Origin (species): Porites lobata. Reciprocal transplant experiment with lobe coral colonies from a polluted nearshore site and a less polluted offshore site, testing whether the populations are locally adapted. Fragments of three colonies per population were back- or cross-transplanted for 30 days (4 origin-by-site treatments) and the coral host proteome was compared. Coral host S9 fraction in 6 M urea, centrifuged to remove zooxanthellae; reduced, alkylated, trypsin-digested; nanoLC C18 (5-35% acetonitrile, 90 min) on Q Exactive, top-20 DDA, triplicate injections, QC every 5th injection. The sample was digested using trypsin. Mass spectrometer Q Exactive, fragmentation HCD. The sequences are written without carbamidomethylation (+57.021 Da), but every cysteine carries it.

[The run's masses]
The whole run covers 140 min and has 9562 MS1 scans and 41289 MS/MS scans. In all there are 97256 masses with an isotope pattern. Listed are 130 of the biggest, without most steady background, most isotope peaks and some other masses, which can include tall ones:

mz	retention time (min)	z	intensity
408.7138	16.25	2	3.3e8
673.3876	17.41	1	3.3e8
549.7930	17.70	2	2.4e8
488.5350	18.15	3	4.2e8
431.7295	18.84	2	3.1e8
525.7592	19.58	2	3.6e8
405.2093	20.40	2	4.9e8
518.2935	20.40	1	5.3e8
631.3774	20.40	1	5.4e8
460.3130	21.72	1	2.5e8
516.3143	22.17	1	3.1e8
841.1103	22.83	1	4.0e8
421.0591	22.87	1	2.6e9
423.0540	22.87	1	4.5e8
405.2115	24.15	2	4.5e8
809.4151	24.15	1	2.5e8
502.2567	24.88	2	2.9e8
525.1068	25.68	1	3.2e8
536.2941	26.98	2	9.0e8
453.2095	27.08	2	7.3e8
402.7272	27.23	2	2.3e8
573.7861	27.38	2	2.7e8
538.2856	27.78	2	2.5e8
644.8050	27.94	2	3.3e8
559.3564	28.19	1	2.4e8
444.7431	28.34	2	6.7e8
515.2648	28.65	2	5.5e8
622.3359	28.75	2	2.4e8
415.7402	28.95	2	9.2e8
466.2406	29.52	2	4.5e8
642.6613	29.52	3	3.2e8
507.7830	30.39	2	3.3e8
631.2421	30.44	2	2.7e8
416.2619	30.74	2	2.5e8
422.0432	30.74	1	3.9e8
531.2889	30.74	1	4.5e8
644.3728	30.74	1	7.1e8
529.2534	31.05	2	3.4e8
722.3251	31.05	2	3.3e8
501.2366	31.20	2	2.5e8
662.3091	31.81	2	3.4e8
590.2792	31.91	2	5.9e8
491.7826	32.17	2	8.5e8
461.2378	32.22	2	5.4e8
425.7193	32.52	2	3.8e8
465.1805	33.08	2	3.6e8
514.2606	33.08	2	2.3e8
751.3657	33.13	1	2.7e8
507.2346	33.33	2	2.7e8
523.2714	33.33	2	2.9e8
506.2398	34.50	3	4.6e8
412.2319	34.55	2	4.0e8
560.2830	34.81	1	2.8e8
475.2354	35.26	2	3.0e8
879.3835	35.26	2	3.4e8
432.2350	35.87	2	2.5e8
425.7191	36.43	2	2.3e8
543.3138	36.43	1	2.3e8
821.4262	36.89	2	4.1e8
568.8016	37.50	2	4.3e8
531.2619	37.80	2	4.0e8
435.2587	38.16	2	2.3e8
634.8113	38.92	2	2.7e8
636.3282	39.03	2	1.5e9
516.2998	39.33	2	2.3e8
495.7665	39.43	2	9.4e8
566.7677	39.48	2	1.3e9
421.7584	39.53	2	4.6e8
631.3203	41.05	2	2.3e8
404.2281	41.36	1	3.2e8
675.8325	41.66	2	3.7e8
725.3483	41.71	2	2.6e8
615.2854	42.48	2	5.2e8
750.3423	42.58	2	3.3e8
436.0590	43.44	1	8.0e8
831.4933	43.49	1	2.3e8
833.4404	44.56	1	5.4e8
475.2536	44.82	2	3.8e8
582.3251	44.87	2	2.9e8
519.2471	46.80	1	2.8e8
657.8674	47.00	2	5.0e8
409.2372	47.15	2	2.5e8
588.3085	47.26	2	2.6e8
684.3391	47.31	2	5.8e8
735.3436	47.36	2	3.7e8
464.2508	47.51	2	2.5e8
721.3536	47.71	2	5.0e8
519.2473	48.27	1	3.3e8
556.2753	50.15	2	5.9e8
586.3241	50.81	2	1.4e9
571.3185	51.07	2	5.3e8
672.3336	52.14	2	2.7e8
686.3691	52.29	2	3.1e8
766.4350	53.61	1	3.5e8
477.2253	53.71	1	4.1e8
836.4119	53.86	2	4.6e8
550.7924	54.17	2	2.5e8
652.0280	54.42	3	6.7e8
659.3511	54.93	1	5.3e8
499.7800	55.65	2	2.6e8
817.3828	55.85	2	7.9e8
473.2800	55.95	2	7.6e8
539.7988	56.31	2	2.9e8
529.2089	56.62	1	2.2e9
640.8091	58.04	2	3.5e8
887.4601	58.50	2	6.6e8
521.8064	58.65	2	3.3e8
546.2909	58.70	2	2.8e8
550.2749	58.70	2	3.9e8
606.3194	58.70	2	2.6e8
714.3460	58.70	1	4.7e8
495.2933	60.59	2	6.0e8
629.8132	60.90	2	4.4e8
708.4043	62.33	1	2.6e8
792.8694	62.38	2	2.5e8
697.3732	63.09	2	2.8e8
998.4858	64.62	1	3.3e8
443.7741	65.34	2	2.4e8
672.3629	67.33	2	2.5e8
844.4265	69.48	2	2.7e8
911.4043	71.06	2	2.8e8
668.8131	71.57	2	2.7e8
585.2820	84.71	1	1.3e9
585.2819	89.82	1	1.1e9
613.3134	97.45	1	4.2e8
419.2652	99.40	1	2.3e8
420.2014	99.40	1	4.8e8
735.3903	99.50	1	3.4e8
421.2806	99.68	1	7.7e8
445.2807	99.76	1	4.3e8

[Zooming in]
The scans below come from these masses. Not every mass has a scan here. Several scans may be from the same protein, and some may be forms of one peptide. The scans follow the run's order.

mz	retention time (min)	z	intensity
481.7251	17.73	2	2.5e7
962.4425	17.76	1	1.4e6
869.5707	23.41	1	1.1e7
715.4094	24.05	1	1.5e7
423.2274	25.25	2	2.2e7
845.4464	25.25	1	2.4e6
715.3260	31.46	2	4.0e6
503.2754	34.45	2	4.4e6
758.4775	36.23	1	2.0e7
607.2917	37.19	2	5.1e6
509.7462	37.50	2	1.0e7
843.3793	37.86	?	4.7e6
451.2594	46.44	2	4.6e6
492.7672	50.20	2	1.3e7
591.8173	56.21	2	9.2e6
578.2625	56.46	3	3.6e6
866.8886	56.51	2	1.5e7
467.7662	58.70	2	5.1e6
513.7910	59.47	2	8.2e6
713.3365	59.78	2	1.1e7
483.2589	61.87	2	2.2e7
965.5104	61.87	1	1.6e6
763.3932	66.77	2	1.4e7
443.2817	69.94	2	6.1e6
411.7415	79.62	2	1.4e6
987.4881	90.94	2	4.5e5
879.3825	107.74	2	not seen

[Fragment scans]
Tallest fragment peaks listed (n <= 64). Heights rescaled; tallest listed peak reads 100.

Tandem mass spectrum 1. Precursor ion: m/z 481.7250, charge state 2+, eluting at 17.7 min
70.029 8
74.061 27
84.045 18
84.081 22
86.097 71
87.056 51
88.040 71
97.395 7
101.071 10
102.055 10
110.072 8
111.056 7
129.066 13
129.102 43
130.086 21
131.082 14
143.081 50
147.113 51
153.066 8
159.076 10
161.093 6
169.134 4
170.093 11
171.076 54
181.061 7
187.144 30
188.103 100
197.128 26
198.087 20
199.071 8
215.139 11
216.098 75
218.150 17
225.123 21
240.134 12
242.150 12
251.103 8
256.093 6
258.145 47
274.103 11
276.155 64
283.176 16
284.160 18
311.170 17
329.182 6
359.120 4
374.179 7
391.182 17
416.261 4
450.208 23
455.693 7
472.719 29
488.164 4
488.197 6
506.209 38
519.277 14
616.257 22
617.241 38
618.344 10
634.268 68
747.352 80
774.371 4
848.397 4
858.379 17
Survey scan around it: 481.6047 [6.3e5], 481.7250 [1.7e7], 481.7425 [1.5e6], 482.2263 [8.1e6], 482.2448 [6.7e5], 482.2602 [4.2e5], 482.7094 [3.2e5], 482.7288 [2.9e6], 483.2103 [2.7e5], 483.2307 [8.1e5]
Match: NTLQDDEK - confident
From: Glutathione-dependent dehydroascorbate reductase (PLOB_00004628, A0ABN8N6P2)
Explained peaks:
74.06: immonium T
84.05: immonium E-18
84.08: immonium K-17
86.10: immonium L/I
87.06: a1
88.04: immonium D
101.07: immonium Q
102.06: immonium E
129.10: y1-18
130.09: y1-17
147.11: y1
187.14: int(TL-28)
188.10: a2
197.13: int(TL-18)
198.09: b2-18
199.07: b2-17
215.14: int(TL)
216.10: b2
242.15: int(LQ)
258.15: y2-18
276.16: y2
311.17: b3-18
329.18: b3
359.12: int(QDD)
374.18: y6(2+)
391.18: y3
472.72: p-18(2+)
488.16: int(QDDE)
488.20: y4-18
506.21: y4
616.26: y5-18
617.24: y5-17
634.27: y5
747.35: y6
848.40: y7

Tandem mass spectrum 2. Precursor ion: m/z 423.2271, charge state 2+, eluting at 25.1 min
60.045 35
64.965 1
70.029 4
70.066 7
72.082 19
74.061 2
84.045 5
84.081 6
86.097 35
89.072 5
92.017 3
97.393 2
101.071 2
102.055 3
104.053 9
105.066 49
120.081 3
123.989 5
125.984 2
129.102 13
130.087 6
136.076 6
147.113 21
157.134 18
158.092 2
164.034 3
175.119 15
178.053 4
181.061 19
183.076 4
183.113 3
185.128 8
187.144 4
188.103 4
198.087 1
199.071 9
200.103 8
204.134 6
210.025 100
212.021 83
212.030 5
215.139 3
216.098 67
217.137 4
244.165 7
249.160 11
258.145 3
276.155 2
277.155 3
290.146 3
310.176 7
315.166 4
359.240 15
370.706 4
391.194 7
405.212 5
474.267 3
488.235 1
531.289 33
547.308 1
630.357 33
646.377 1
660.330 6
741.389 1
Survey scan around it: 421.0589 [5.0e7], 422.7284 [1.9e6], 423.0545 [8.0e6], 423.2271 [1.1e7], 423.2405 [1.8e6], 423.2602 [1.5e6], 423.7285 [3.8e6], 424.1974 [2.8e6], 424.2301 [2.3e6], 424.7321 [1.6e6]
Match: SQVGDAIR - probable
From: Glutathione-dependent dehydroascorbate reductase (PLOB_00004628, A0ABN8N6P2)
Explained peaks:
60.05: a1
72.08: immonium V
84.05: immonium Q-17
86.10: immonium L/I
101.07: immonium Q
158.09: y1-17
175.12: y1
188.10: a2
198.09: b2-18
199.07: b2-17
216.10: b2
315.17: b3
359.24: y3
370.71: y7-18(2+)
474.27: y4
531.29: y5
630.36: y6
741.39: y7-17

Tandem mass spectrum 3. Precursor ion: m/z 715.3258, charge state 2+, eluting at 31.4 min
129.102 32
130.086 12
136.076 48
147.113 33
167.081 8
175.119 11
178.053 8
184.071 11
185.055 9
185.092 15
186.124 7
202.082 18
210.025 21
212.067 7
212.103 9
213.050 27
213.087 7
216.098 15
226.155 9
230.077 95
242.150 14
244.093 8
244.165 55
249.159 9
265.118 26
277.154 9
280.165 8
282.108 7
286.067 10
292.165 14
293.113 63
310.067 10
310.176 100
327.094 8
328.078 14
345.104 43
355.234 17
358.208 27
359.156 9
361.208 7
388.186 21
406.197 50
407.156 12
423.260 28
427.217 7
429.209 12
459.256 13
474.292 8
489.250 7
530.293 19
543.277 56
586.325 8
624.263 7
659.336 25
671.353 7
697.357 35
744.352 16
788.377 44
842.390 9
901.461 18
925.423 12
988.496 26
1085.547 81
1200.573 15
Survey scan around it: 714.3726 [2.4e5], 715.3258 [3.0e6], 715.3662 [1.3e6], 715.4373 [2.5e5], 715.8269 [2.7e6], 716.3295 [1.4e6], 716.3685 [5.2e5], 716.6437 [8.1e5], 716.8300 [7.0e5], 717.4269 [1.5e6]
Match: NDDPSLEEASQPK - confident
From: Methionine--tRNA ligase, cytoplasmic (PLOB_00006126, A0ABN8QKD3)
Explained peaks:
129.10: y1-18
130.09: y1-17
147.11: y1
167.08: int(PS-18)
185.09: int(PS)
202.08: a2
212.07: b2-18
213.05: b2-17
213.09: int(DP)
216.10: int(SQ)
226.16: y2-18
230.08: b2
244.17: y2
327.09: b3-18
328.08: b3-17
345.10: b3
427.22: int(PSLE)
459.26: y4
530.29: y5
543.28: y10(2+)
624.26: b6-18
659.34: y6
788.38: y7
901.46: y8
988.50: y9
1085.55: y10
1200.57: y11

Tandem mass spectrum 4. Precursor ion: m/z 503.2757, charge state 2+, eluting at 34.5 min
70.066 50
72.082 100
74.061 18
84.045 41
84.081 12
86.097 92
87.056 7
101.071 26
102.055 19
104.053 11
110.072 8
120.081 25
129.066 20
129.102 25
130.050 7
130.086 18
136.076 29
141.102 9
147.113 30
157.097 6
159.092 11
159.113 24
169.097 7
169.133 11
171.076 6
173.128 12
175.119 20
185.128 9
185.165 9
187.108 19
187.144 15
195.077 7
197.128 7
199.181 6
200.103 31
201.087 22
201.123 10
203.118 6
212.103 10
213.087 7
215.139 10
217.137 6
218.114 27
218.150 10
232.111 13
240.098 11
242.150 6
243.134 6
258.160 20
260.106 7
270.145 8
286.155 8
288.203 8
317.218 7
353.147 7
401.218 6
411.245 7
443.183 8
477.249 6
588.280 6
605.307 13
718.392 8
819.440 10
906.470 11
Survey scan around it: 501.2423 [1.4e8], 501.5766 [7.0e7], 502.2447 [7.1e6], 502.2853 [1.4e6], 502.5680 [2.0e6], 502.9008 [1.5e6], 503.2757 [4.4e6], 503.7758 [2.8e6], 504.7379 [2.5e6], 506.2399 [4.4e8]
Match: VSTLQQMAK - confident
From: acetyl-CoA C-acyltransferase (PLOB_00004991, A0ABN8QCA6)
Explained peaks:
72.08: immonium V
74.06: immonium T
84.05: immonium Q-17
84.08: immonium K-17
86.10: immonium L/I
101.07: immonium Q
104.05: immonium M
129.10: y1-18
130.09: y1-17
147.11: y1
159.11: a2
169.10: b2-18
187.11: b2
201.12: y2-17
218.15: y2
270.15: b3-18
401.22: y7-18(2+)
477.25: y4
588.28: y5-17
605.31: y5
718.39: y6
819.44: y7
906.47: y8

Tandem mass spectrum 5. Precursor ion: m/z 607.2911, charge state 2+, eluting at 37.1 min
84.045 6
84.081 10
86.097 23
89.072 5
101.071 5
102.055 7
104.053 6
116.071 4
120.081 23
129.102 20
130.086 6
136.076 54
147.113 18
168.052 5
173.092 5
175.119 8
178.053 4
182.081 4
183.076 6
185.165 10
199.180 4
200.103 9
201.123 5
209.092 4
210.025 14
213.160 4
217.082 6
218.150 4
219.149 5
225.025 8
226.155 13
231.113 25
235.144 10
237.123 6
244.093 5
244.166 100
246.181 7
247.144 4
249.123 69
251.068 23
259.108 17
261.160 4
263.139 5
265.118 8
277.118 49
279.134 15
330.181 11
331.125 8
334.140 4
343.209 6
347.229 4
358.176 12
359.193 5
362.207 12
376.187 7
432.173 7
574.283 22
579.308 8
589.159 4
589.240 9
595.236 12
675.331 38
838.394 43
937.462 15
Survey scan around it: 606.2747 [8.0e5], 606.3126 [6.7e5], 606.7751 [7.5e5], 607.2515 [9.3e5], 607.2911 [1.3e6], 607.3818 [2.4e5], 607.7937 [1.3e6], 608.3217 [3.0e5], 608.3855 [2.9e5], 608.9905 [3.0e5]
Match: EFVYTSQDPK - confident
From: acetyl-CoA C-acyltransferase (PLOB_00004991, A0ABN8QCA6)
Explained peaks:
84.05: immonium E-18
84.08: immonium K-17
101.07: immonium Q
102.06: a1
120.08: immonium F
129.10: y1-18
130.09: y1-17
136.08: immonium Y
147.11: y1
219.15: int(FV-28)
226.16: y2-18
235.14: int(VY-28)
237.12: int(YT-28)
244.09: int(QD)
244.17: y2
247.14: int(FV)
249.12: a2
259.11: b2-18
263.14: int(VY)
265.12: int(YT)
277.12: b2
279.13: y5-17(2+)
331.13: int(SQD)
358.18: b3-18
359.19: y3
376.19: b3
432.17: int(TSQD)
574.28: y5
675.33: y6
838.39: y7
937.46: y8

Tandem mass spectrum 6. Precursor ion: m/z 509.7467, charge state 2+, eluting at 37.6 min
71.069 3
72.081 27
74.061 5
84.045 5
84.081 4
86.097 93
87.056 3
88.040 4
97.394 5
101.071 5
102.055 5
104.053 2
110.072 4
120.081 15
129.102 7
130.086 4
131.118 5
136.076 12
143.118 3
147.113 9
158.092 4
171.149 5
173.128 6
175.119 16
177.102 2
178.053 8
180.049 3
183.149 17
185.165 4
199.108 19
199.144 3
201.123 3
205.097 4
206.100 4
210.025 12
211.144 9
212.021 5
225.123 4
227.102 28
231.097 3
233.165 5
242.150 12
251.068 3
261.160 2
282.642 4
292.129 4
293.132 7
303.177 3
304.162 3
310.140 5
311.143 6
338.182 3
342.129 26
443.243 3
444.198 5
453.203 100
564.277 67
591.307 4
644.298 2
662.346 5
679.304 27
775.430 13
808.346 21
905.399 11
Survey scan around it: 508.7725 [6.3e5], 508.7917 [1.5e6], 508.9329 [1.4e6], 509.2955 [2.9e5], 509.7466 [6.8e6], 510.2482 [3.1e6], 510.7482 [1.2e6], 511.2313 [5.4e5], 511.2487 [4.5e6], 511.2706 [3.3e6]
Match: LPEDPYER - confident
From: Glutathione-dependent dehydroascorbate reductase (PLOB_00004628, A0ABN8N6P2)
Explained peaks:
84.05: immonium E-18
86.10: immonium L/I
88.04: immonium D
102.06: immonium E
136.08: immonium Y
158.09: y1-17
175.12: y1
183.15: a2
199.11: int(PE-28)
211.14: b2
227.10: int(PE)
282.64: y4(2+)
304.16: y2
342.13: int(PED)
444.20: y7-18(2+)
453.20: y7(2+)
564.28: y4
679.30: y5
808.35: y6
905.40: y7

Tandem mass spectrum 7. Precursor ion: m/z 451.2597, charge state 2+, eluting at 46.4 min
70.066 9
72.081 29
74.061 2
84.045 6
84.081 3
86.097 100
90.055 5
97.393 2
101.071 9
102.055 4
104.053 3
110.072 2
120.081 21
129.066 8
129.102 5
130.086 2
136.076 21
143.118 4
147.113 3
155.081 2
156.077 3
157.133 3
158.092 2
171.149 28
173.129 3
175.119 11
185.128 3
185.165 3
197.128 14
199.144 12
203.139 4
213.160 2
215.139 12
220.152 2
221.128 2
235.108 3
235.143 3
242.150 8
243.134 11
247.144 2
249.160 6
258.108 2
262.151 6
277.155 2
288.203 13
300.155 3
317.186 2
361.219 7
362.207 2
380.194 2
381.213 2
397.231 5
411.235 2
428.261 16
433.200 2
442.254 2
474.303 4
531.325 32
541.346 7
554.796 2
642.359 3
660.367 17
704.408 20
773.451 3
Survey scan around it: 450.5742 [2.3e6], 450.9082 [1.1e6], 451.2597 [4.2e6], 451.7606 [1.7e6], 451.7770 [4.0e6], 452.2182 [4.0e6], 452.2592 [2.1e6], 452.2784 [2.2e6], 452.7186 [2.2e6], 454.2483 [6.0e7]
Match: GALEGLVSR - confident
From: acetyl-CoA C-acyltransferase (PLOB_00004991, A0ABN8QCA6)
Explained peaks:
72.08: immonium V
84.05: immonium E-18
86.10: immonium L/I
101.07: a2
102.06: immonium E
129.07: b2
157.13: int(AL-28)
158.09: y1-17
175.12: y1
185.13: int(AL)
185.17: int(LV-28)
213.16: int(LV)
215.14: int(LE-28)
242.15: b3
243.13: int(LE)
262.15: y2
300.16: int(LEG)
361.22: y3
442.25: p-18(2+)
474.30: y4
531.33: y5
642.36: y6-18
660.37: y6
773.45: y7

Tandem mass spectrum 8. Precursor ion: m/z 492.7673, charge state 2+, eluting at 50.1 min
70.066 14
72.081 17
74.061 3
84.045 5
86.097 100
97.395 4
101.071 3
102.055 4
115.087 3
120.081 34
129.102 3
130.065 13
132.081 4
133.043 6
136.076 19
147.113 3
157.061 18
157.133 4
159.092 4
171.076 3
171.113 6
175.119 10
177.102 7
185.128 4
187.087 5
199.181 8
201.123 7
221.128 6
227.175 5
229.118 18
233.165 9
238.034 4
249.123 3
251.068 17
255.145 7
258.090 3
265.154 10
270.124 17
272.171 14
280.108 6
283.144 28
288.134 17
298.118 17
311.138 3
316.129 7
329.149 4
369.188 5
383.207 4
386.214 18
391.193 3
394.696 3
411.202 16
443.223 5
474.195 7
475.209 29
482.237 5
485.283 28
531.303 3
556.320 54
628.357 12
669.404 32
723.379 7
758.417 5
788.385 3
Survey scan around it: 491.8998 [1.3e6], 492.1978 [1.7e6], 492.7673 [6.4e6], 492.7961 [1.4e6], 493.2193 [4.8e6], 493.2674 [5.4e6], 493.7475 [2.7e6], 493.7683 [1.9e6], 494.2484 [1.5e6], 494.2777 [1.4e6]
Match: EWLAVNPR - confident
From: Glutathione-dependent dehydroascorbate reductase (PLOB_00004628, A0ABN8N6P2)
Explained peaks:
70.07: immonium P
72.08: immonium V
84.05: immonium E-18
86.10: immonium L/I
102.06: a1
157.13: int(LA-28)
159.09: immonium W
171.11: int(AV)
175.12: y1
185.13: int(LA)
255.15: y2-17
272.17: y2
288.13: a2
298.12: b2-18
316.13: b2
369.19: y3-17
386.21: y3
411.20: b3-18
482.24: b4-18
485.28: y4
556.32: y5
669.40: y6

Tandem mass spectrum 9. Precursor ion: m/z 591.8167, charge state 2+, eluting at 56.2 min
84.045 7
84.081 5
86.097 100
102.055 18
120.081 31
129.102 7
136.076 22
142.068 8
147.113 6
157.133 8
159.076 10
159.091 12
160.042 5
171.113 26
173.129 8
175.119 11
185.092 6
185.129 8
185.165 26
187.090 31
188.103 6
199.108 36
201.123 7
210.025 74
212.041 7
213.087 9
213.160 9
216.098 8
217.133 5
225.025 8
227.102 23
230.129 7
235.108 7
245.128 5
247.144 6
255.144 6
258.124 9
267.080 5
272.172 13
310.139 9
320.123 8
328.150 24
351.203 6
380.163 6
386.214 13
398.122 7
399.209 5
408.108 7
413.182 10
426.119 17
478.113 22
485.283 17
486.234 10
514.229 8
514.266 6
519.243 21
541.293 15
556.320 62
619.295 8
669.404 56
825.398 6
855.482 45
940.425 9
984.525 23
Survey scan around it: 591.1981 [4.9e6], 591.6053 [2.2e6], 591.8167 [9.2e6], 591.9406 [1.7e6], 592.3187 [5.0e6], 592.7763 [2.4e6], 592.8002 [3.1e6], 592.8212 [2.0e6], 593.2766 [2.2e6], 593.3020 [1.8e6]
Against scan 8, the neutral mass is about 198.10 Da heavier. Shared peaks include scan 8's y1, y2, y3, y4, y5 and y6. Moved by the same mass: scan 8's b2 to 514.23 (b4 here).
Match: TPEWLAVNPR - confident
From: Glutathione-dependent dehydroascorbate reductase (PLOB_00004628, A0ABN8N6P2)
Explained peaks:
84.05: immonium E-18
86.10: immonium L/I
102.06: immonium E
157.13: int(LA-28)
159.09: immonium W
171.11: a2
175.12: y1
185.13: int(LA)
199.11: b2
227.10: int(PE)
255.14: y2-17
272.17: y2
310.14: b3-18
328.15: b3
386.21: y3
413.18: int(PEW)
485.28: y4
486.23: a4
514.23: b4
541.29: y9(2+)
556.32: y5
669.40: y6
855.48: y7
984.53: y8

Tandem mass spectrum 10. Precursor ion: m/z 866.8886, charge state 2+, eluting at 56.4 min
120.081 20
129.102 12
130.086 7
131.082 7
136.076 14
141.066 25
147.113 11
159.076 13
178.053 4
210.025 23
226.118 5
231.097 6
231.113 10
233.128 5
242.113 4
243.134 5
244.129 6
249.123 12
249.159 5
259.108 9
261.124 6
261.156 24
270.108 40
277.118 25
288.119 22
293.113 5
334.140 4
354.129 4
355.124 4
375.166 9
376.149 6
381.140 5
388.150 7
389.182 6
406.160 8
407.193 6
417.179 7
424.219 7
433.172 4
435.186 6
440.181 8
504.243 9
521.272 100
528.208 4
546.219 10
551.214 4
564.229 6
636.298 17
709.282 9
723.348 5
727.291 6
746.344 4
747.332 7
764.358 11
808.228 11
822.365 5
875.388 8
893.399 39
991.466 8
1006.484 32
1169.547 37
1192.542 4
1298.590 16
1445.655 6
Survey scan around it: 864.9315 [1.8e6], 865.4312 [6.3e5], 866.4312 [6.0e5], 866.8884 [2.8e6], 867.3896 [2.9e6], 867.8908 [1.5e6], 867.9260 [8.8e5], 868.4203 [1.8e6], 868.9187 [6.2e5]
Match: GTEFEYIEQDPYNK - confident
From: Glutathione-dependent dehydroascorbate reductase (PLOB_00004628, A0ABN8N6P2)
Explained peaks:
120.08: immonium F
129.10: y1-18
130.09: y1-17
131.08: a2
136.08: immonium Y
141.07: b2-18
147.11: y1
159.08: b2
231.10: int(TE)
233.13: int(PY-28)
243.13: int(IE)
244.13: y2-17
249.12: int(EF-28)
259.11: int(EF-18)
261.12: int(PY)
261.16: y2
270.11: b3-18
277.12: int(EF)
288.12: b3
293.11: int(EY)
375.17: int(PYN)
376.15: int(DPY)
388.15: int(EFE-18)
406.16: int(EFE)
407.19: y3-17
417.18: b4-18
424.22: y3
435.19: b4
440.18: int(FEY)
504.24: y4-17
521.27: y4
546.22: b5-18
564.23: b5
636.30: y5
709.28: b6-18
727.29: b6
746.34: y6-18
747.33: y6-17
764.36: y6
822.37: b7-18
875.39: y7-18
893.40: y7
1006.48: y8
1169.55: y9
1298.59: y10
1445.66: y11

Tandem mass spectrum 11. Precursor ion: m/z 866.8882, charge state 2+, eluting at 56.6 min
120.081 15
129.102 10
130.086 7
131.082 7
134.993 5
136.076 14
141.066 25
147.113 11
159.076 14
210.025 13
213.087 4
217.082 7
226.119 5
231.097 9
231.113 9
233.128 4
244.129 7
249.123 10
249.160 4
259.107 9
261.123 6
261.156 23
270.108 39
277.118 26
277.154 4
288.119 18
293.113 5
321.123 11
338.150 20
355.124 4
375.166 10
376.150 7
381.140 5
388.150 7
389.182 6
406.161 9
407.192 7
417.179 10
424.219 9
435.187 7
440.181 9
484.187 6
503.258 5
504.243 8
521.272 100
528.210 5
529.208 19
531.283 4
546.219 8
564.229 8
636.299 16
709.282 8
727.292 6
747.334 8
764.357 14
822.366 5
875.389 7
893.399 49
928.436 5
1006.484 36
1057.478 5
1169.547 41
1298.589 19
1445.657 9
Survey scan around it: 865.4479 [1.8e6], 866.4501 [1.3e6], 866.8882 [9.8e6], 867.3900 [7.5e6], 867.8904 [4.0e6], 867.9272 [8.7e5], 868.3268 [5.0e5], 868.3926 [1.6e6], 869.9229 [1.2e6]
The same precursor as scan 10 and at about the same time. Recurring here: that scan's y4, y5, y6, y7, y8, y9, y10 and y11.
Match: GTEFEYIEQDPYNK - confident
From: Glutathione-dependent dehydroascorbate reductase (PLOB_00004628, A0ABN8N6P2)
Explained peaks:
120.08: immonium F
129.10: y1-18
130.09: y1-17
131.08: a2
136.08: immonium Y
141.07: b2-18
147.11: y1
159.08: b2
213.09: int(DP)
231.10: int(TE)
233.13: int(PY-28)
244.13: y2-17
249.12: int(EF-28)
249.16: int(YI-28)
259.11: int(EF-18)
261.12: int(PY)
261.16: y2
270.11: b3-18
277.12: int(EF)
277.15: int(YI)
288.12: b3
293.11: int(EY)
375.17: int(PYN)
376.15: int(DPY)
388.15: int(EFE-18)
406.16: int(EFE)
407.19: y3-17
417.18: b4-18
424.22: y3
435.19: b4
440.18: int(FEY)
503.26: y4-18
504.24: y4-17
521.27: y4
546.22: b5-18
564.23: b5
636.30: y5
709.28: b6-18
727.29: b6
747.33: y6-17
764.36: y6
822.37: b7-18
875.39: y7-18
893.40: y7
1006.48: y8
1169.55: y9
1298.59: y10
1445.66: y11

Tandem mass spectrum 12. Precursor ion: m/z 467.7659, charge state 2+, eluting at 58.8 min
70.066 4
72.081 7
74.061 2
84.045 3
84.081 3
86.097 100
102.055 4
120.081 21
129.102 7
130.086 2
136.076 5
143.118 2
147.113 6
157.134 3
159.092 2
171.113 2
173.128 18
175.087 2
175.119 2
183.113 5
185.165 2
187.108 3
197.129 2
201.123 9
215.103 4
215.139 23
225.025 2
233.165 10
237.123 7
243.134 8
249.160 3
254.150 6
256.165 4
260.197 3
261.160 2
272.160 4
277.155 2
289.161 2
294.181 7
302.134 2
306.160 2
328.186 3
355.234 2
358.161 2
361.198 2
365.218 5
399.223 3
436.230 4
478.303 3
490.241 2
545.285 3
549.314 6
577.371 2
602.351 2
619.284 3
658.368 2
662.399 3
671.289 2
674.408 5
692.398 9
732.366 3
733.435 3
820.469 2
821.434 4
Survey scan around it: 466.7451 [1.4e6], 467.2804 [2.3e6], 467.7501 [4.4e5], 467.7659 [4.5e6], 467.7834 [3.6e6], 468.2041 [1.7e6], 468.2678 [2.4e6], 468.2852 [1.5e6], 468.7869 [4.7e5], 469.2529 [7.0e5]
Match: LEDVLAFK - confident
From: acetyl-CoA C-acyltransferase (PLOB_00004991, A0ABN8QCA6)
Explained peaks:
72.08: immonium V
84.05: immonium E-18
84.08: immonium K-17
86.10: immonium L/I
102.06: immonium E
120.08: immonium F
129.10: y1-18
130.09: y1-17
147.11: y1
187.11: int(DV-28)
215.10: int(DV)
215.14: a2
243.13: b2
277.16: y2-17
294.18: y2
328.19: int(DVL)
358.16: b3
365.22: y3
399.22: int(DVLA)
478.30: y4
577.37: y5
692.40: y6
821.43: y7

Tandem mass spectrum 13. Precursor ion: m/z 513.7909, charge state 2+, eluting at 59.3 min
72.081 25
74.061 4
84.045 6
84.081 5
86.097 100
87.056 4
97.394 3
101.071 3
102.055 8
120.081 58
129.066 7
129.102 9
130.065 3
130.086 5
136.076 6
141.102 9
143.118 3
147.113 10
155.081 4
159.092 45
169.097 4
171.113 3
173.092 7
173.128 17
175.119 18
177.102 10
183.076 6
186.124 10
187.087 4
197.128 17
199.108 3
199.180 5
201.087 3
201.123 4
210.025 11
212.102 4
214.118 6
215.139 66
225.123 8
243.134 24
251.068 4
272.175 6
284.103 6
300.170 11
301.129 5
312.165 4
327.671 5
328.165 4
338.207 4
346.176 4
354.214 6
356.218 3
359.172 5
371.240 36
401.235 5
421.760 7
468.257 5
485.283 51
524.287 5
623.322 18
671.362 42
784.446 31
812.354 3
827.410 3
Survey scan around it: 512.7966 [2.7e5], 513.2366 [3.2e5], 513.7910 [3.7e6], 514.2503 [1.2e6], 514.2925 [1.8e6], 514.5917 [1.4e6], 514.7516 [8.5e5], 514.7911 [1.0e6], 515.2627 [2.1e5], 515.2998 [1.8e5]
Match: EILWNPVR - confident
From: Glutathione peroxidase (PLOB_00037097, A0ABN8P4Y5)
Explained peaks:
72.08: immonium V
84.05: immonium E-18
86.10: immonium L/I
87.06: immonium N
102.06: a1
159.09: immonium W
175.12: y1
197.13: int(PV)
212.10: int(NP)
215.14: a2
225.12: b2-18
243.13: b2
272.18: int(LW-28)
300.17: int(LW)
301.13: int(WN)
327.67: y5-17(2+)
338.21: b3-18
354.21: y3-17
356.22: b3
371.24: y3
468.26: y4-17
485.28: y4
524.29: b4-18
671.36: y5
784.45: y6

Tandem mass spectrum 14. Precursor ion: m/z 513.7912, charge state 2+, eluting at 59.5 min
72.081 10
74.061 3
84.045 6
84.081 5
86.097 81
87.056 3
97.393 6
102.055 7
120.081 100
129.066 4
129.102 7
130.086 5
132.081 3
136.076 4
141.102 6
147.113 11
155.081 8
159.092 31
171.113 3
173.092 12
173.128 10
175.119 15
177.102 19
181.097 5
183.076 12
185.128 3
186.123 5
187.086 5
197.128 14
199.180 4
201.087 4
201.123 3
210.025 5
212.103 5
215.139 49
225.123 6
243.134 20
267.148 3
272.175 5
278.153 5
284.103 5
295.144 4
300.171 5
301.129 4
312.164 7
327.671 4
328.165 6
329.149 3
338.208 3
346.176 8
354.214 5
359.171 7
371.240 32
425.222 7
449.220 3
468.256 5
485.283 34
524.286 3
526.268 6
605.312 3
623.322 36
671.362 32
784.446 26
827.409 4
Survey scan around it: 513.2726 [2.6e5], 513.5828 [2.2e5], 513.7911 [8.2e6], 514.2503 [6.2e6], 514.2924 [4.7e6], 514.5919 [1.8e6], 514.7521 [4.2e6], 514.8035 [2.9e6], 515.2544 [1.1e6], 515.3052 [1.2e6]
Same precursor as scan 13 and at about the same time. Recurring here: that scan's b2, y1, y3, y4, y5 and y6.
Match: EILWNPVR - confident
From: Glutathione peroxidase (PLOB_00037097, A0ABN8P4Y5)
Explained peaks:
72.08: immonium V
84.05: immonium E-18
86.10: immonium L/I
87.06: immonium N
102.06: a1
159.09: immonium W
175.12: y1
197.13: int(PV)
212.10: int(NP)
215.14: a2
225.12: b2-18
243.13: b2
272.18: int(LW-28)
300.17: int(LW)
301.13: int(WN)
327.67: y5-17(2+)
338.21: b3-18
354.21: y3-17
371.24: y3
468.26: y4-17
485.28: y4
524.29: b4-18
671.36: y5
784.45: y6

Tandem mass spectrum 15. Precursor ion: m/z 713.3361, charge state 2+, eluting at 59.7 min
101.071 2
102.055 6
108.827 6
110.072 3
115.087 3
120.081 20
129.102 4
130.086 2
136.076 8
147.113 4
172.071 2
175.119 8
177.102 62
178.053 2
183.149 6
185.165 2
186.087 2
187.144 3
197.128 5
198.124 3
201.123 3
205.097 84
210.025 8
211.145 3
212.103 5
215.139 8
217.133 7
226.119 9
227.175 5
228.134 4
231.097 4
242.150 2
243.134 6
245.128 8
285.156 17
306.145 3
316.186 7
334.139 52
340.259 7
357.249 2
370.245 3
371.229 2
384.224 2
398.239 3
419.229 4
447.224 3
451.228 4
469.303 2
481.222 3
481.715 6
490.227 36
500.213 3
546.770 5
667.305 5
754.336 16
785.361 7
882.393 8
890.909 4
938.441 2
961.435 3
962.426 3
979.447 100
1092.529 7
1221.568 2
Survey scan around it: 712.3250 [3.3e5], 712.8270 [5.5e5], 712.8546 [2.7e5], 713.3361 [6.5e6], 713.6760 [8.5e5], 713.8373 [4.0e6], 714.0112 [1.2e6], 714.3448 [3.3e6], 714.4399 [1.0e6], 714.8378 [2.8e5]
Match: GFELPQSSEFER - confident
From: Glutathione-dependent dehydroascorbate reductase (PLOB_00004628, A0ABN8N6P2)
Explained peaks:
101.07: immonium Q
102.06: immonium E
120.08: immonium F
175.12: y1
177.10: a2
183.15: int(LP-28)
198.12: int(PQ-28)
205.10: b2
211.15: int(LP)
215.14: int(EL-28)
226.12: int(PQ)
243.13: int(EL)
306.15: a3
334.14: b3
419.23: a4
447.22: b4
451.23: y3
481.22: y8-18(2+)
481.72: y8-17(2+)
490.23: y8(2+)
546.77: y9(2+)
667.31: y5
754.34: y6
882.39: y7
961.44: y8-18
962.43: y8-17
979.45: y8
1092.53: y9
1221.57: y10

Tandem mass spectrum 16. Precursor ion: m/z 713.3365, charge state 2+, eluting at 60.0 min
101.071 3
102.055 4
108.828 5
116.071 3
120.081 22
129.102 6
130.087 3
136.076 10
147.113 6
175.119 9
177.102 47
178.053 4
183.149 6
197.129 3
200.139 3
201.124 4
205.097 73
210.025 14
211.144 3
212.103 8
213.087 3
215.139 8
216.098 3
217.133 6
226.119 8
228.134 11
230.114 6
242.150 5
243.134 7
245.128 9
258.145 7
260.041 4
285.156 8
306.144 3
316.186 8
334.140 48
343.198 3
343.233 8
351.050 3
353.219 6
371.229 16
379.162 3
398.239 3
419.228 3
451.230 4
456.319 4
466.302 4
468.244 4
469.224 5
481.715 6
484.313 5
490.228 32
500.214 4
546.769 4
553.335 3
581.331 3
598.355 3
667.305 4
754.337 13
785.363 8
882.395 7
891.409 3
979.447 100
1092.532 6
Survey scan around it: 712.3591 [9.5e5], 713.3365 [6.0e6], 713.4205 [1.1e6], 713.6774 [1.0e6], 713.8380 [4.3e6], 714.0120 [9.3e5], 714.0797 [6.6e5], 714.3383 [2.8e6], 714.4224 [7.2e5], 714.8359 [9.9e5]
Same precursor as scan 15 and at about the same time. Recurring here: that scan's y3, y5, y6, y7, y8, y8(2+), y9 and y9(2+).
Match: GFELPQSSEFER - confident
From: Glutathione-dependent dehydroascorbate reductase (PLOB_00004628, A0ABN8N6P2)
Explained peaks:
101.07: immonium Q
102.06: immonium E
120.08: immonium F
175.12: y1
177.10: a2
183.15: int(LP-28)
205.10: b2
211.14: int(LP)
215.14: int(EL-28)
216.10: int(QS)
226.12: int(PQ)
243.13: int(EL)
306.14: a3
334.14: b3
451.23: y3
468.24: int(ELPQ)
481.72: y8-17(2+)
490.23: y8(2+)
546.77: y9(2+)
667.31: y5
754.34: y6
882.40: y7
979.45: y8
1092.53: y9

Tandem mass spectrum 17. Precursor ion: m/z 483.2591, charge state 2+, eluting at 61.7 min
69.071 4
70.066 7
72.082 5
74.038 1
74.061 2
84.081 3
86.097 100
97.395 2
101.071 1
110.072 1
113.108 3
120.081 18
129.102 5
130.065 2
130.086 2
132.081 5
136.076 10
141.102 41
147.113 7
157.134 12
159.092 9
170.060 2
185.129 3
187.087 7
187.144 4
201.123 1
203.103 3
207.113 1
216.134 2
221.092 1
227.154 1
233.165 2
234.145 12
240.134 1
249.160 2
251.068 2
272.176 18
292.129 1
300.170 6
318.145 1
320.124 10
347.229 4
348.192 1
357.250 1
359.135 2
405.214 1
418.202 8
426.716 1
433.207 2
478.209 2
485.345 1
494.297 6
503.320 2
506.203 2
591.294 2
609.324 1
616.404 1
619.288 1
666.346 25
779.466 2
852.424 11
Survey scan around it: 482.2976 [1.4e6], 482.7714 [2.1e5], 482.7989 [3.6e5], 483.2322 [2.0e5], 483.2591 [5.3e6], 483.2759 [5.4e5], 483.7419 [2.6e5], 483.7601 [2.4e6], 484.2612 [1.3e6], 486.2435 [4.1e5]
Match: IWGDFISK - confident
From: Glutathione-dependent dehydroascorbate reductase (PLOB_00004628, A0ABN8N6P2)
Explained peaks:
84.08: immonium K-17
86.10: immonium L/I
120.08: immonium F
129.10: y1-18
130.09: y1-17
147.11: y1
159.09: immonium W
201.12: int(IS)
216.13: y2-18
234.15: y2
272.18: a2
300.17: b2
320.12: int(GDF)
347.23: y3
348.19: int(FIS)
359.14: int(WGD)
418.20: y7-17(2+)
426.72: y7(2+)
433.21: int(GDFI)
494.30: y4
506.20: int(WGDF)
591.29: a5
609.32: y5
619.29: b5
666.35: y6
852.42: y7

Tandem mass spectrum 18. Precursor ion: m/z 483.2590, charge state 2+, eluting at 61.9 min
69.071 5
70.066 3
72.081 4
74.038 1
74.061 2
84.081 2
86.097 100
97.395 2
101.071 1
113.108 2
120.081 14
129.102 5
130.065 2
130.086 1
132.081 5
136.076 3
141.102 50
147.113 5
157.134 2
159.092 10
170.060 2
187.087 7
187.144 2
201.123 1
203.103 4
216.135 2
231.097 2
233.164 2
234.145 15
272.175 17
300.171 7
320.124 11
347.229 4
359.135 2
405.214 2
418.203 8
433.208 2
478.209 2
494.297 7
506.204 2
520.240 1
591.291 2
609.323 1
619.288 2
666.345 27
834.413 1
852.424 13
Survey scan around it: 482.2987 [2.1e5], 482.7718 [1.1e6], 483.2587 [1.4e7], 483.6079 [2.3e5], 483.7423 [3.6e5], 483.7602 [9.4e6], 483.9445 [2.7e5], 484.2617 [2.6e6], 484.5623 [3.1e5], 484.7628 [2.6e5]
The same precursor as scan 17 and at about the same time. Shared peaks include scan 17's b5, y1, y2, y3, y4, y5, y6 and y7.
Match: IWGDFISK - confident
From: Glutathione-dependent dehydroascorbate reductase (PLOB_00004628, A0ABN8N6P2)
Explained peaks:
84.08: immonium K-17
86.10: immonium L/I
120.08: immonium F
129.10: y1-18
130.09: y1-17
147.11: y1
159.09: immonium W
201.12: int(IS)
216.14: y2-18
234.15: y2
272.18: a2
300.17: b2
320.12: int(GDF)
347.23: y3
359.14: int(WGD)
418.20: y7-17(2+)
433.21: int(GDFI)
494.30: y4
506.20: int(WGDF)
591.29: a5
609.32: y5
619.29: b5
666.35: y6
834.41: y7-18
852.42: y7

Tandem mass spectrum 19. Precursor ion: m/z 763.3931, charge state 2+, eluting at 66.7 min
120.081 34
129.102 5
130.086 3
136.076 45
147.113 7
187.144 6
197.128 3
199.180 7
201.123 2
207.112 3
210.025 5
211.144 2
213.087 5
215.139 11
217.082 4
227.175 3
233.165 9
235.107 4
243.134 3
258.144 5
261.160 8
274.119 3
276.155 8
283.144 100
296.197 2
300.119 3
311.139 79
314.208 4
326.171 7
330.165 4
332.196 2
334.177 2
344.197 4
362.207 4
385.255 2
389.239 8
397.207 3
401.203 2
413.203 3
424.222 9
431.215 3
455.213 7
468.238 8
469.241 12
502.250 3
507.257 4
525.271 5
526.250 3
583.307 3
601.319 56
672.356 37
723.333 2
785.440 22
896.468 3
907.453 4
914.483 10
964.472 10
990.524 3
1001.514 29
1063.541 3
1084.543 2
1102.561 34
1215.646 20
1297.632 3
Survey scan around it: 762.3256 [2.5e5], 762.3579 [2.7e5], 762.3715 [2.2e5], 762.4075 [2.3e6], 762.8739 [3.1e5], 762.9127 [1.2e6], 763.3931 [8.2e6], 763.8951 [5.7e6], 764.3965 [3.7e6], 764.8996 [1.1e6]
Match: YFLTSEIAPDIEK - confident
From: Glutathione peroxidase (PLOB_00037097, A0ABN8P4Y5)
Explained peaks:
120.08: immonium F
129.10: y1-18
130.09: y1-17
136.08: immonium Y
147.11: y1
187.14: int(LT-28)
197.13: int(LT-18)
213.09: int(PD)
215.14: int(LT)
217.08: int(SE)
233.17: int(FL-28)
243.13: int(EI)
258.14: y2-18
261.16: int(FL)
276.16: y2
283.14: a2
311.14: b2
326.17: int(PDI)
330.17: int(SEI)
344.20: int(FLT-18)
362.21: int(FLT)
389.24: y3
397.21: int(IAPD)
401.20: int(SEIA)
424.22: b3
431.22: int(LTSE)
455.21: int(PDIE)
507.26: b4-18
525.27: b4
583.31: y5-18
601.32: y5
672.36: y6
723.33: b6-18
785.44: y7
896.47: y8-18
907.45: b8-18
914.48: y8
1001.51: y9
1084.54: y10-18
1102.56: y10
1215.65: y11

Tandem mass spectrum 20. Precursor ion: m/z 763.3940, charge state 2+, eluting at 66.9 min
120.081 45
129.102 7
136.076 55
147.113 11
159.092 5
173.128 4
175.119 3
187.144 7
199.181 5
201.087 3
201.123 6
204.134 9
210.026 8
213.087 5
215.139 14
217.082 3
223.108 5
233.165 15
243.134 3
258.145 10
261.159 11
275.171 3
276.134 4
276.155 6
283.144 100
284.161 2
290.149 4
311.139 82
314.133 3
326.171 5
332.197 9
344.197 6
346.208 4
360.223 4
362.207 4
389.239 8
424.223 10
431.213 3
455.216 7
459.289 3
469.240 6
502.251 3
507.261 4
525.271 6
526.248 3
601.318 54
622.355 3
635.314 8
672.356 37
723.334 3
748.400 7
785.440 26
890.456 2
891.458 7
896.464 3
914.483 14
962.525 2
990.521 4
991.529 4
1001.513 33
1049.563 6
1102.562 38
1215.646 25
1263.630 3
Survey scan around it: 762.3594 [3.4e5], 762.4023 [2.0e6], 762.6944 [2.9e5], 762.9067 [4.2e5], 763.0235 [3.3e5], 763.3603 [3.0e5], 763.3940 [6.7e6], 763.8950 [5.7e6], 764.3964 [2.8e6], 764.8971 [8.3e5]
Same precursor as scan 19 and at about the same time. The peaks in common include that scan's y3, y5, y6, y7, y8, y9, y10 and y11.
Match: YFLTSEIAPDIEK - confident
From: Glutathione peroxidase (PLOB_00037097, A0ABN8P4Y5)
Explained peaks:
120.08: immonium F
129.10: y1-18
136.08: immonium Y
147.11: y1
187.14: int(LT-28)
213.09: int(PD)
215.14: int(LT)
217.08: int(SE)
233.17: int(FL-28)
243.13: int(EI)
258.15: y2-18
261.16: int(FL)
276.16: y2
283.14: a2
311.14: b2
326.17: int(PDI)
344.20: int(FLT-18)
362.21: int(FLT)
389.24: y3
424.22: b3
431.21: int(LTSE)
455.22: int(PDIE)
507.26: b4-18
525.27: b4
601.32: y5
672.36: y6
723.33: b6-18
785.44: y7
896.46: y8-18
914.48: y8
1001.51: y9
1102.56: y10
1215.65: y11

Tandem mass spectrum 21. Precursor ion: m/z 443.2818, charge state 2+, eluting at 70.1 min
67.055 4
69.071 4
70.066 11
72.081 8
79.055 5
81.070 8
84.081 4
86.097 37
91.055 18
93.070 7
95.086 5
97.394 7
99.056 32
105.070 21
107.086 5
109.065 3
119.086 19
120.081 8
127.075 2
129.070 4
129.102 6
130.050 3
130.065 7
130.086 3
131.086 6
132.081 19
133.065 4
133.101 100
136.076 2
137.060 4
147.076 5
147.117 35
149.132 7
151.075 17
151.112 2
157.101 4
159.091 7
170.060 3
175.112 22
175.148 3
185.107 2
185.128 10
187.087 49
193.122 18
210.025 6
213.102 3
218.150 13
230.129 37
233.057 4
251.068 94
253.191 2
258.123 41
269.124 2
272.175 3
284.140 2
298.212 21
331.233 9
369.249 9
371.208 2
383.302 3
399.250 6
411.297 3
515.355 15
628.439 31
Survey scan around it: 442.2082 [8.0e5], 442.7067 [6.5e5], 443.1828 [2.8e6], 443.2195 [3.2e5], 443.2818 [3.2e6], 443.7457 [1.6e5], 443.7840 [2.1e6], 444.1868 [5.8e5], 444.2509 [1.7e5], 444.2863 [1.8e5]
Match: unknown

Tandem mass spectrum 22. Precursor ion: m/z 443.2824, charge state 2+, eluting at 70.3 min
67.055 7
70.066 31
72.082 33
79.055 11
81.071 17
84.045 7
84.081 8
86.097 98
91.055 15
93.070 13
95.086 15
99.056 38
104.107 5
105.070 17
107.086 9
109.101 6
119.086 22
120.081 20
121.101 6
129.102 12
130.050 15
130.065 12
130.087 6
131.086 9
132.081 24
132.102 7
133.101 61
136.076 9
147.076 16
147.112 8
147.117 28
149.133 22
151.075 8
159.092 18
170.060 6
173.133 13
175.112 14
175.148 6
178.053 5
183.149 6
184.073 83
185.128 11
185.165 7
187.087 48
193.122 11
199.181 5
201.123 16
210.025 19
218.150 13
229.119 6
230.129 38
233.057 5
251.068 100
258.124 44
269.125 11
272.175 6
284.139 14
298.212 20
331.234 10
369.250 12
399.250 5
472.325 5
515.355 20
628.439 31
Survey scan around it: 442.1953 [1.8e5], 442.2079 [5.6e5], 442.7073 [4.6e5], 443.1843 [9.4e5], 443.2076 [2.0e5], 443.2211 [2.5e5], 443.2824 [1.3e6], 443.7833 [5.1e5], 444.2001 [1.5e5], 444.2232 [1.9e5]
Match: AWIALLAK - likely
From: Glutathione-dependent dehydroascorbate reductase (PLOB_00004628, A0ABN8N6P2), if the peptide is right
Explained peaks:
84.08: immonium K-17
86.10: immonium L/I
129.10: y1-18
130.09: y1-17
147.11: y1
159.09: immonium W
201.12: y2-17
218.15: y2
230.13: a2
258.12: b2
298.21: int(IAL)
331.23: y3
369.25: int(ALLA)
399.25: y7-17(2+)
515.36: y5
628.44: y6

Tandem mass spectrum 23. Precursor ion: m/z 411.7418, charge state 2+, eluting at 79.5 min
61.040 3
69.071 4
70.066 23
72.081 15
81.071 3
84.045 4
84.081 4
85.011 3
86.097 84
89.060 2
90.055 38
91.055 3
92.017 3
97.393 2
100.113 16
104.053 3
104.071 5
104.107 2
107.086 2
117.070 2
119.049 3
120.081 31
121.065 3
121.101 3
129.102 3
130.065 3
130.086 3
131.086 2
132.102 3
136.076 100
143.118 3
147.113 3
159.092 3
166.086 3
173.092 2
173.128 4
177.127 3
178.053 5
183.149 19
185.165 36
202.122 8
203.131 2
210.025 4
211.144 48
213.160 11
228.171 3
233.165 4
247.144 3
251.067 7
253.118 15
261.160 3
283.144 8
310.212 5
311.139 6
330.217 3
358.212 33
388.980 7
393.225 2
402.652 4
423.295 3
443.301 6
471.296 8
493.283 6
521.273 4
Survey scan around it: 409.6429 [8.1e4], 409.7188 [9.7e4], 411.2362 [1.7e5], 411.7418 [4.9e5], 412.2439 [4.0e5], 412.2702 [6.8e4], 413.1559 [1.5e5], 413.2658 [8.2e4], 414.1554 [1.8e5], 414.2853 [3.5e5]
Match: IVPLFYA - unlikely
From: Glutathione-dependent dehydroascorbate reductase (PLOB_00004628, A0ABN8N6P2), if the peptide is right
Explained peaks:
70.07: immonium P
72.08: immonium V
86.10: immonium L/I
90.06: y1
120.08: immonium F
136.08: immonium Y
183.15: int(PL-28)
185.17: a2
211.14: int(PL)
213.16: b2
233.17: int(LF-28)
253.12: y2
261.16: int(LF)
283.14: int(FY-28)
310.21: b3
311.14: int(FY)
358.21: int(PLF)
423.30: b4
521.27: int(PLFY)

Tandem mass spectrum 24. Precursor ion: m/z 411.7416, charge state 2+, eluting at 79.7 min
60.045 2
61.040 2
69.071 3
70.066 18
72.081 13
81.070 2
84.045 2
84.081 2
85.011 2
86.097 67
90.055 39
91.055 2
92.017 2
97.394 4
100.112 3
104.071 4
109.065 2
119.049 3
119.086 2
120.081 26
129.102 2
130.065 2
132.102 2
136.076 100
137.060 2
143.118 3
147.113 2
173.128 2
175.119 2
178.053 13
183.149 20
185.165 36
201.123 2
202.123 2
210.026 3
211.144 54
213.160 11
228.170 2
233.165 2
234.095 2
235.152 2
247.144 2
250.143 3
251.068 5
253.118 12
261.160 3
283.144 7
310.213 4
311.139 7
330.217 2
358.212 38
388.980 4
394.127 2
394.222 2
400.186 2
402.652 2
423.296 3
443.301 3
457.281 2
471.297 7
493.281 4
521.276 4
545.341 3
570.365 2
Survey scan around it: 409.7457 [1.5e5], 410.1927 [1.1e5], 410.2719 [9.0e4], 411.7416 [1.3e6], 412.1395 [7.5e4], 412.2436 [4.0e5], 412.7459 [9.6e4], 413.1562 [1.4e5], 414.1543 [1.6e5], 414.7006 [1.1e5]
Match: IVPLFYA - probable
From: Glutathione-dependent dehydroascorbate reductase (PLOB_00004628, A0ABN8N6P2)
Explained peaks:
70.07: immonium P
72.08: immonium V
86.10: immonium L/I
90.06: y1
120.08: immonium F
136.08: immonium Y
183.15: int(PL-28)
185.17: a2
211.14: int(PL)
213.16: b2
233.17: int(LF-28)
253.12: y2
261.16: int(LF)
283.14: int(FY-28)
310.21: b3
311.14: int(FY)
358.21: int(PLF)
400.19: y3
423.30: b4
457.28: int(VPLF)
521.28: int(PLFY)
570.37: b5

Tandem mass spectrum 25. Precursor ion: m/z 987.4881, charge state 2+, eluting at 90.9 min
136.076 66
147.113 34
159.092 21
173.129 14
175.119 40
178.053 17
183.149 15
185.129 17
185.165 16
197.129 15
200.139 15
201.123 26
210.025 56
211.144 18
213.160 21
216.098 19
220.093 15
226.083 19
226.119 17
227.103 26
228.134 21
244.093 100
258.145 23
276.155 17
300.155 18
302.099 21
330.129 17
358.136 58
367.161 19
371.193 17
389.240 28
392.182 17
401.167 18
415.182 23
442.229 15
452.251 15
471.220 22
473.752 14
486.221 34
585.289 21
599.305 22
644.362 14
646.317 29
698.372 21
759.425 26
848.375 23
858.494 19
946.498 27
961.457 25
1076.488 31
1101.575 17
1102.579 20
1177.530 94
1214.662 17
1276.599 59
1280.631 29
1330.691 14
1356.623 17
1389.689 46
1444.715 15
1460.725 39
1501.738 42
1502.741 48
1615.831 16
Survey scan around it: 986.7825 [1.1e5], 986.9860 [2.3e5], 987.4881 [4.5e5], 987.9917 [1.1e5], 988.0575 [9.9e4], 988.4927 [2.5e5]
Match: VDDALALVTDLSDNLEDR - confident
From: N-alpha-acetyltransferase 15, NatA auxiliary subunit (PLOB_00018439, A0ABN8RER0)
Explained peaks:
175.12: y1
300.16: int(DAL)
302.10: int(DDA)
330.13: b3
371.19: int(DALA)
401.17: b4
415.18: int(DDAL)
585.29: b6
646.32: y5
698.37: b7
848.38: y7
961.46: y8
1076.49: y9
1177.53: y10
1276.60: y11
1389.69: y12
1460.73: y13

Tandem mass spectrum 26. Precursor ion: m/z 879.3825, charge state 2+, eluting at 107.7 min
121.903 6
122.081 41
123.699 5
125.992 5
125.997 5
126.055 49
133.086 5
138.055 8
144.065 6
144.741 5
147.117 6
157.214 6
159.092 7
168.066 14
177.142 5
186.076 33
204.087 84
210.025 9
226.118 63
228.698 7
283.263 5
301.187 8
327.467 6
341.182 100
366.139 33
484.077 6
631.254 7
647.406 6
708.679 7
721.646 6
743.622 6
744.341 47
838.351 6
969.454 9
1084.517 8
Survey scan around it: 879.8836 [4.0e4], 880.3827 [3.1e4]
Match: unidentified

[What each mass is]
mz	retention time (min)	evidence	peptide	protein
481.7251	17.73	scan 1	NTLQDDEK	Glutathione-dependent dehydroascorbate reductase (A0ABN8N6P2)
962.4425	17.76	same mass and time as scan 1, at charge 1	NTLQDDEK	Glutathione-dependent dehydroascorbate reductase (A0ABN8N6P2)
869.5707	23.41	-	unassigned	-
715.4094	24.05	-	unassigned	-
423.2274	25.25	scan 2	SQVGDAIR	Glutathione-dependent dehydroascorbate reductase (A0ABN8N6P2)
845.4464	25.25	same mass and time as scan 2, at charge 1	SQVGDAIR	Glutathione-dependent dehydroascorbate reductase (A0ABN8N6P2)
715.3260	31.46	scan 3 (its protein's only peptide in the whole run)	NDDPSLEEASQPK	Methionine--tRNA ligase, cytoplasmic (A0ABN8QKD3) (rests on one peptide)
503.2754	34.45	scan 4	VSTLQQMAK	acetyl-CoA C-acyltransferase (A0ABN8QCA6)
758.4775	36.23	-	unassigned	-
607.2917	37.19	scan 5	EFVYTSQDPK	acetyl-CoA C-acyltransferase (A0ABN8QCA6)
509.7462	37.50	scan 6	LPEDPYER	Glutathione-dependent dehydroascorbate reductase (A0ABN8N6P2)
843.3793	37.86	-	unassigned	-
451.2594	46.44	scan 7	GALEGLVSR	acetyl-CoA C-acyltransferase (A0ABN8QCA6)
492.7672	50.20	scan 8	EWLAVNPR	Glutathione-dependent dehydroascorbate reductase (A0ABN8N6P2)
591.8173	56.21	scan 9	TPEWLAVNPR	Glutathione-dependent dehydroascorbate reductase (A0ABN8N6P2)
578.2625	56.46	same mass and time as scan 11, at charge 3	GTEFEYIEQDPYNK	Glutathione-dependent dehydroascorbate reductase (A0ABN8N6P2)
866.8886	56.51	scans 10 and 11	GTEFEYIEQDPYNK	Glutathione-dependent dehydroascorbate reductase (A0ABN8N6P2)
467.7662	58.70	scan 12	LEDVLAFK	acetyl-CoA C-acyltransferase (A0ABN8QCA6)
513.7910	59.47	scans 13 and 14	EILWNPVR	Glutathione peroxidase (A0ABN8P4Y5)
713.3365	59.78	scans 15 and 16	GFELPQSSEFER	Glutathione-dependent dehydroascorbate reductase (A0ABN8N6P2)
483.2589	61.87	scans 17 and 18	IWGDFISK	Glutathione-dependent dehydroascorbate reductase (A0ABN8N6P2)
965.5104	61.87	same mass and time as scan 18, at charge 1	IWGDFISK	Glutathione-dependent dehydroascorbate reductase (A0ABN8N6P2)
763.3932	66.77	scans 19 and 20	YFLTSEIAPDIEK	Glutathione peroxidase (A0ABN8P4Y5)
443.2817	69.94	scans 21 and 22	AWIALLAK (uncertain)	Glutathione-dependent dehydroascorbate reductase (A0ABN8N6P2), if the peptide is right
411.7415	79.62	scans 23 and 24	IVPLFYA	Glutathione-dependent dehydroascorbate reductase (A0ABN8N6P2)
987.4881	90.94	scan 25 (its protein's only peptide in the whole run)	VDDALALVTDLSDNLEDR	N-alpha-acetyltransferase 15, NatA auxiliary subunit (A0ABN8RER0) (rests on one peptide)
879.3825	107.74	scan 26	unassigned	-

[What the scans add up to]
- Scans 1, 2, 6, 8, 9, 10, 11, 15, 16, 17, 18 and 24: 9 peptides of Glutathione-dependent dehydroascorbate reductase (PLOB_00004628, A0ABN8N6P2). These scans cover residues 349-372, 406-413, 418-425, 427-433, 495-506, 522-529 and 544-551 of its 557 residues. Scans 22 and 23 may belong here too.
- Scans 4, 5, 7 and 12: 4 peptides of acetyl-CoA C-acyltransferase (PLOB_00004991, A0ABN8QCA6). These scans cover residues 82-90, 261-268, 284-292 and 340-349 of its 475 residues.
- Scans 13, 14, 19 and 20: 2 peptides of Glutathione peroxidase (PLOB_00037097, A0ABN8P4Y5). These scans cover residues 122-129 and 155-167 of its 172 residues.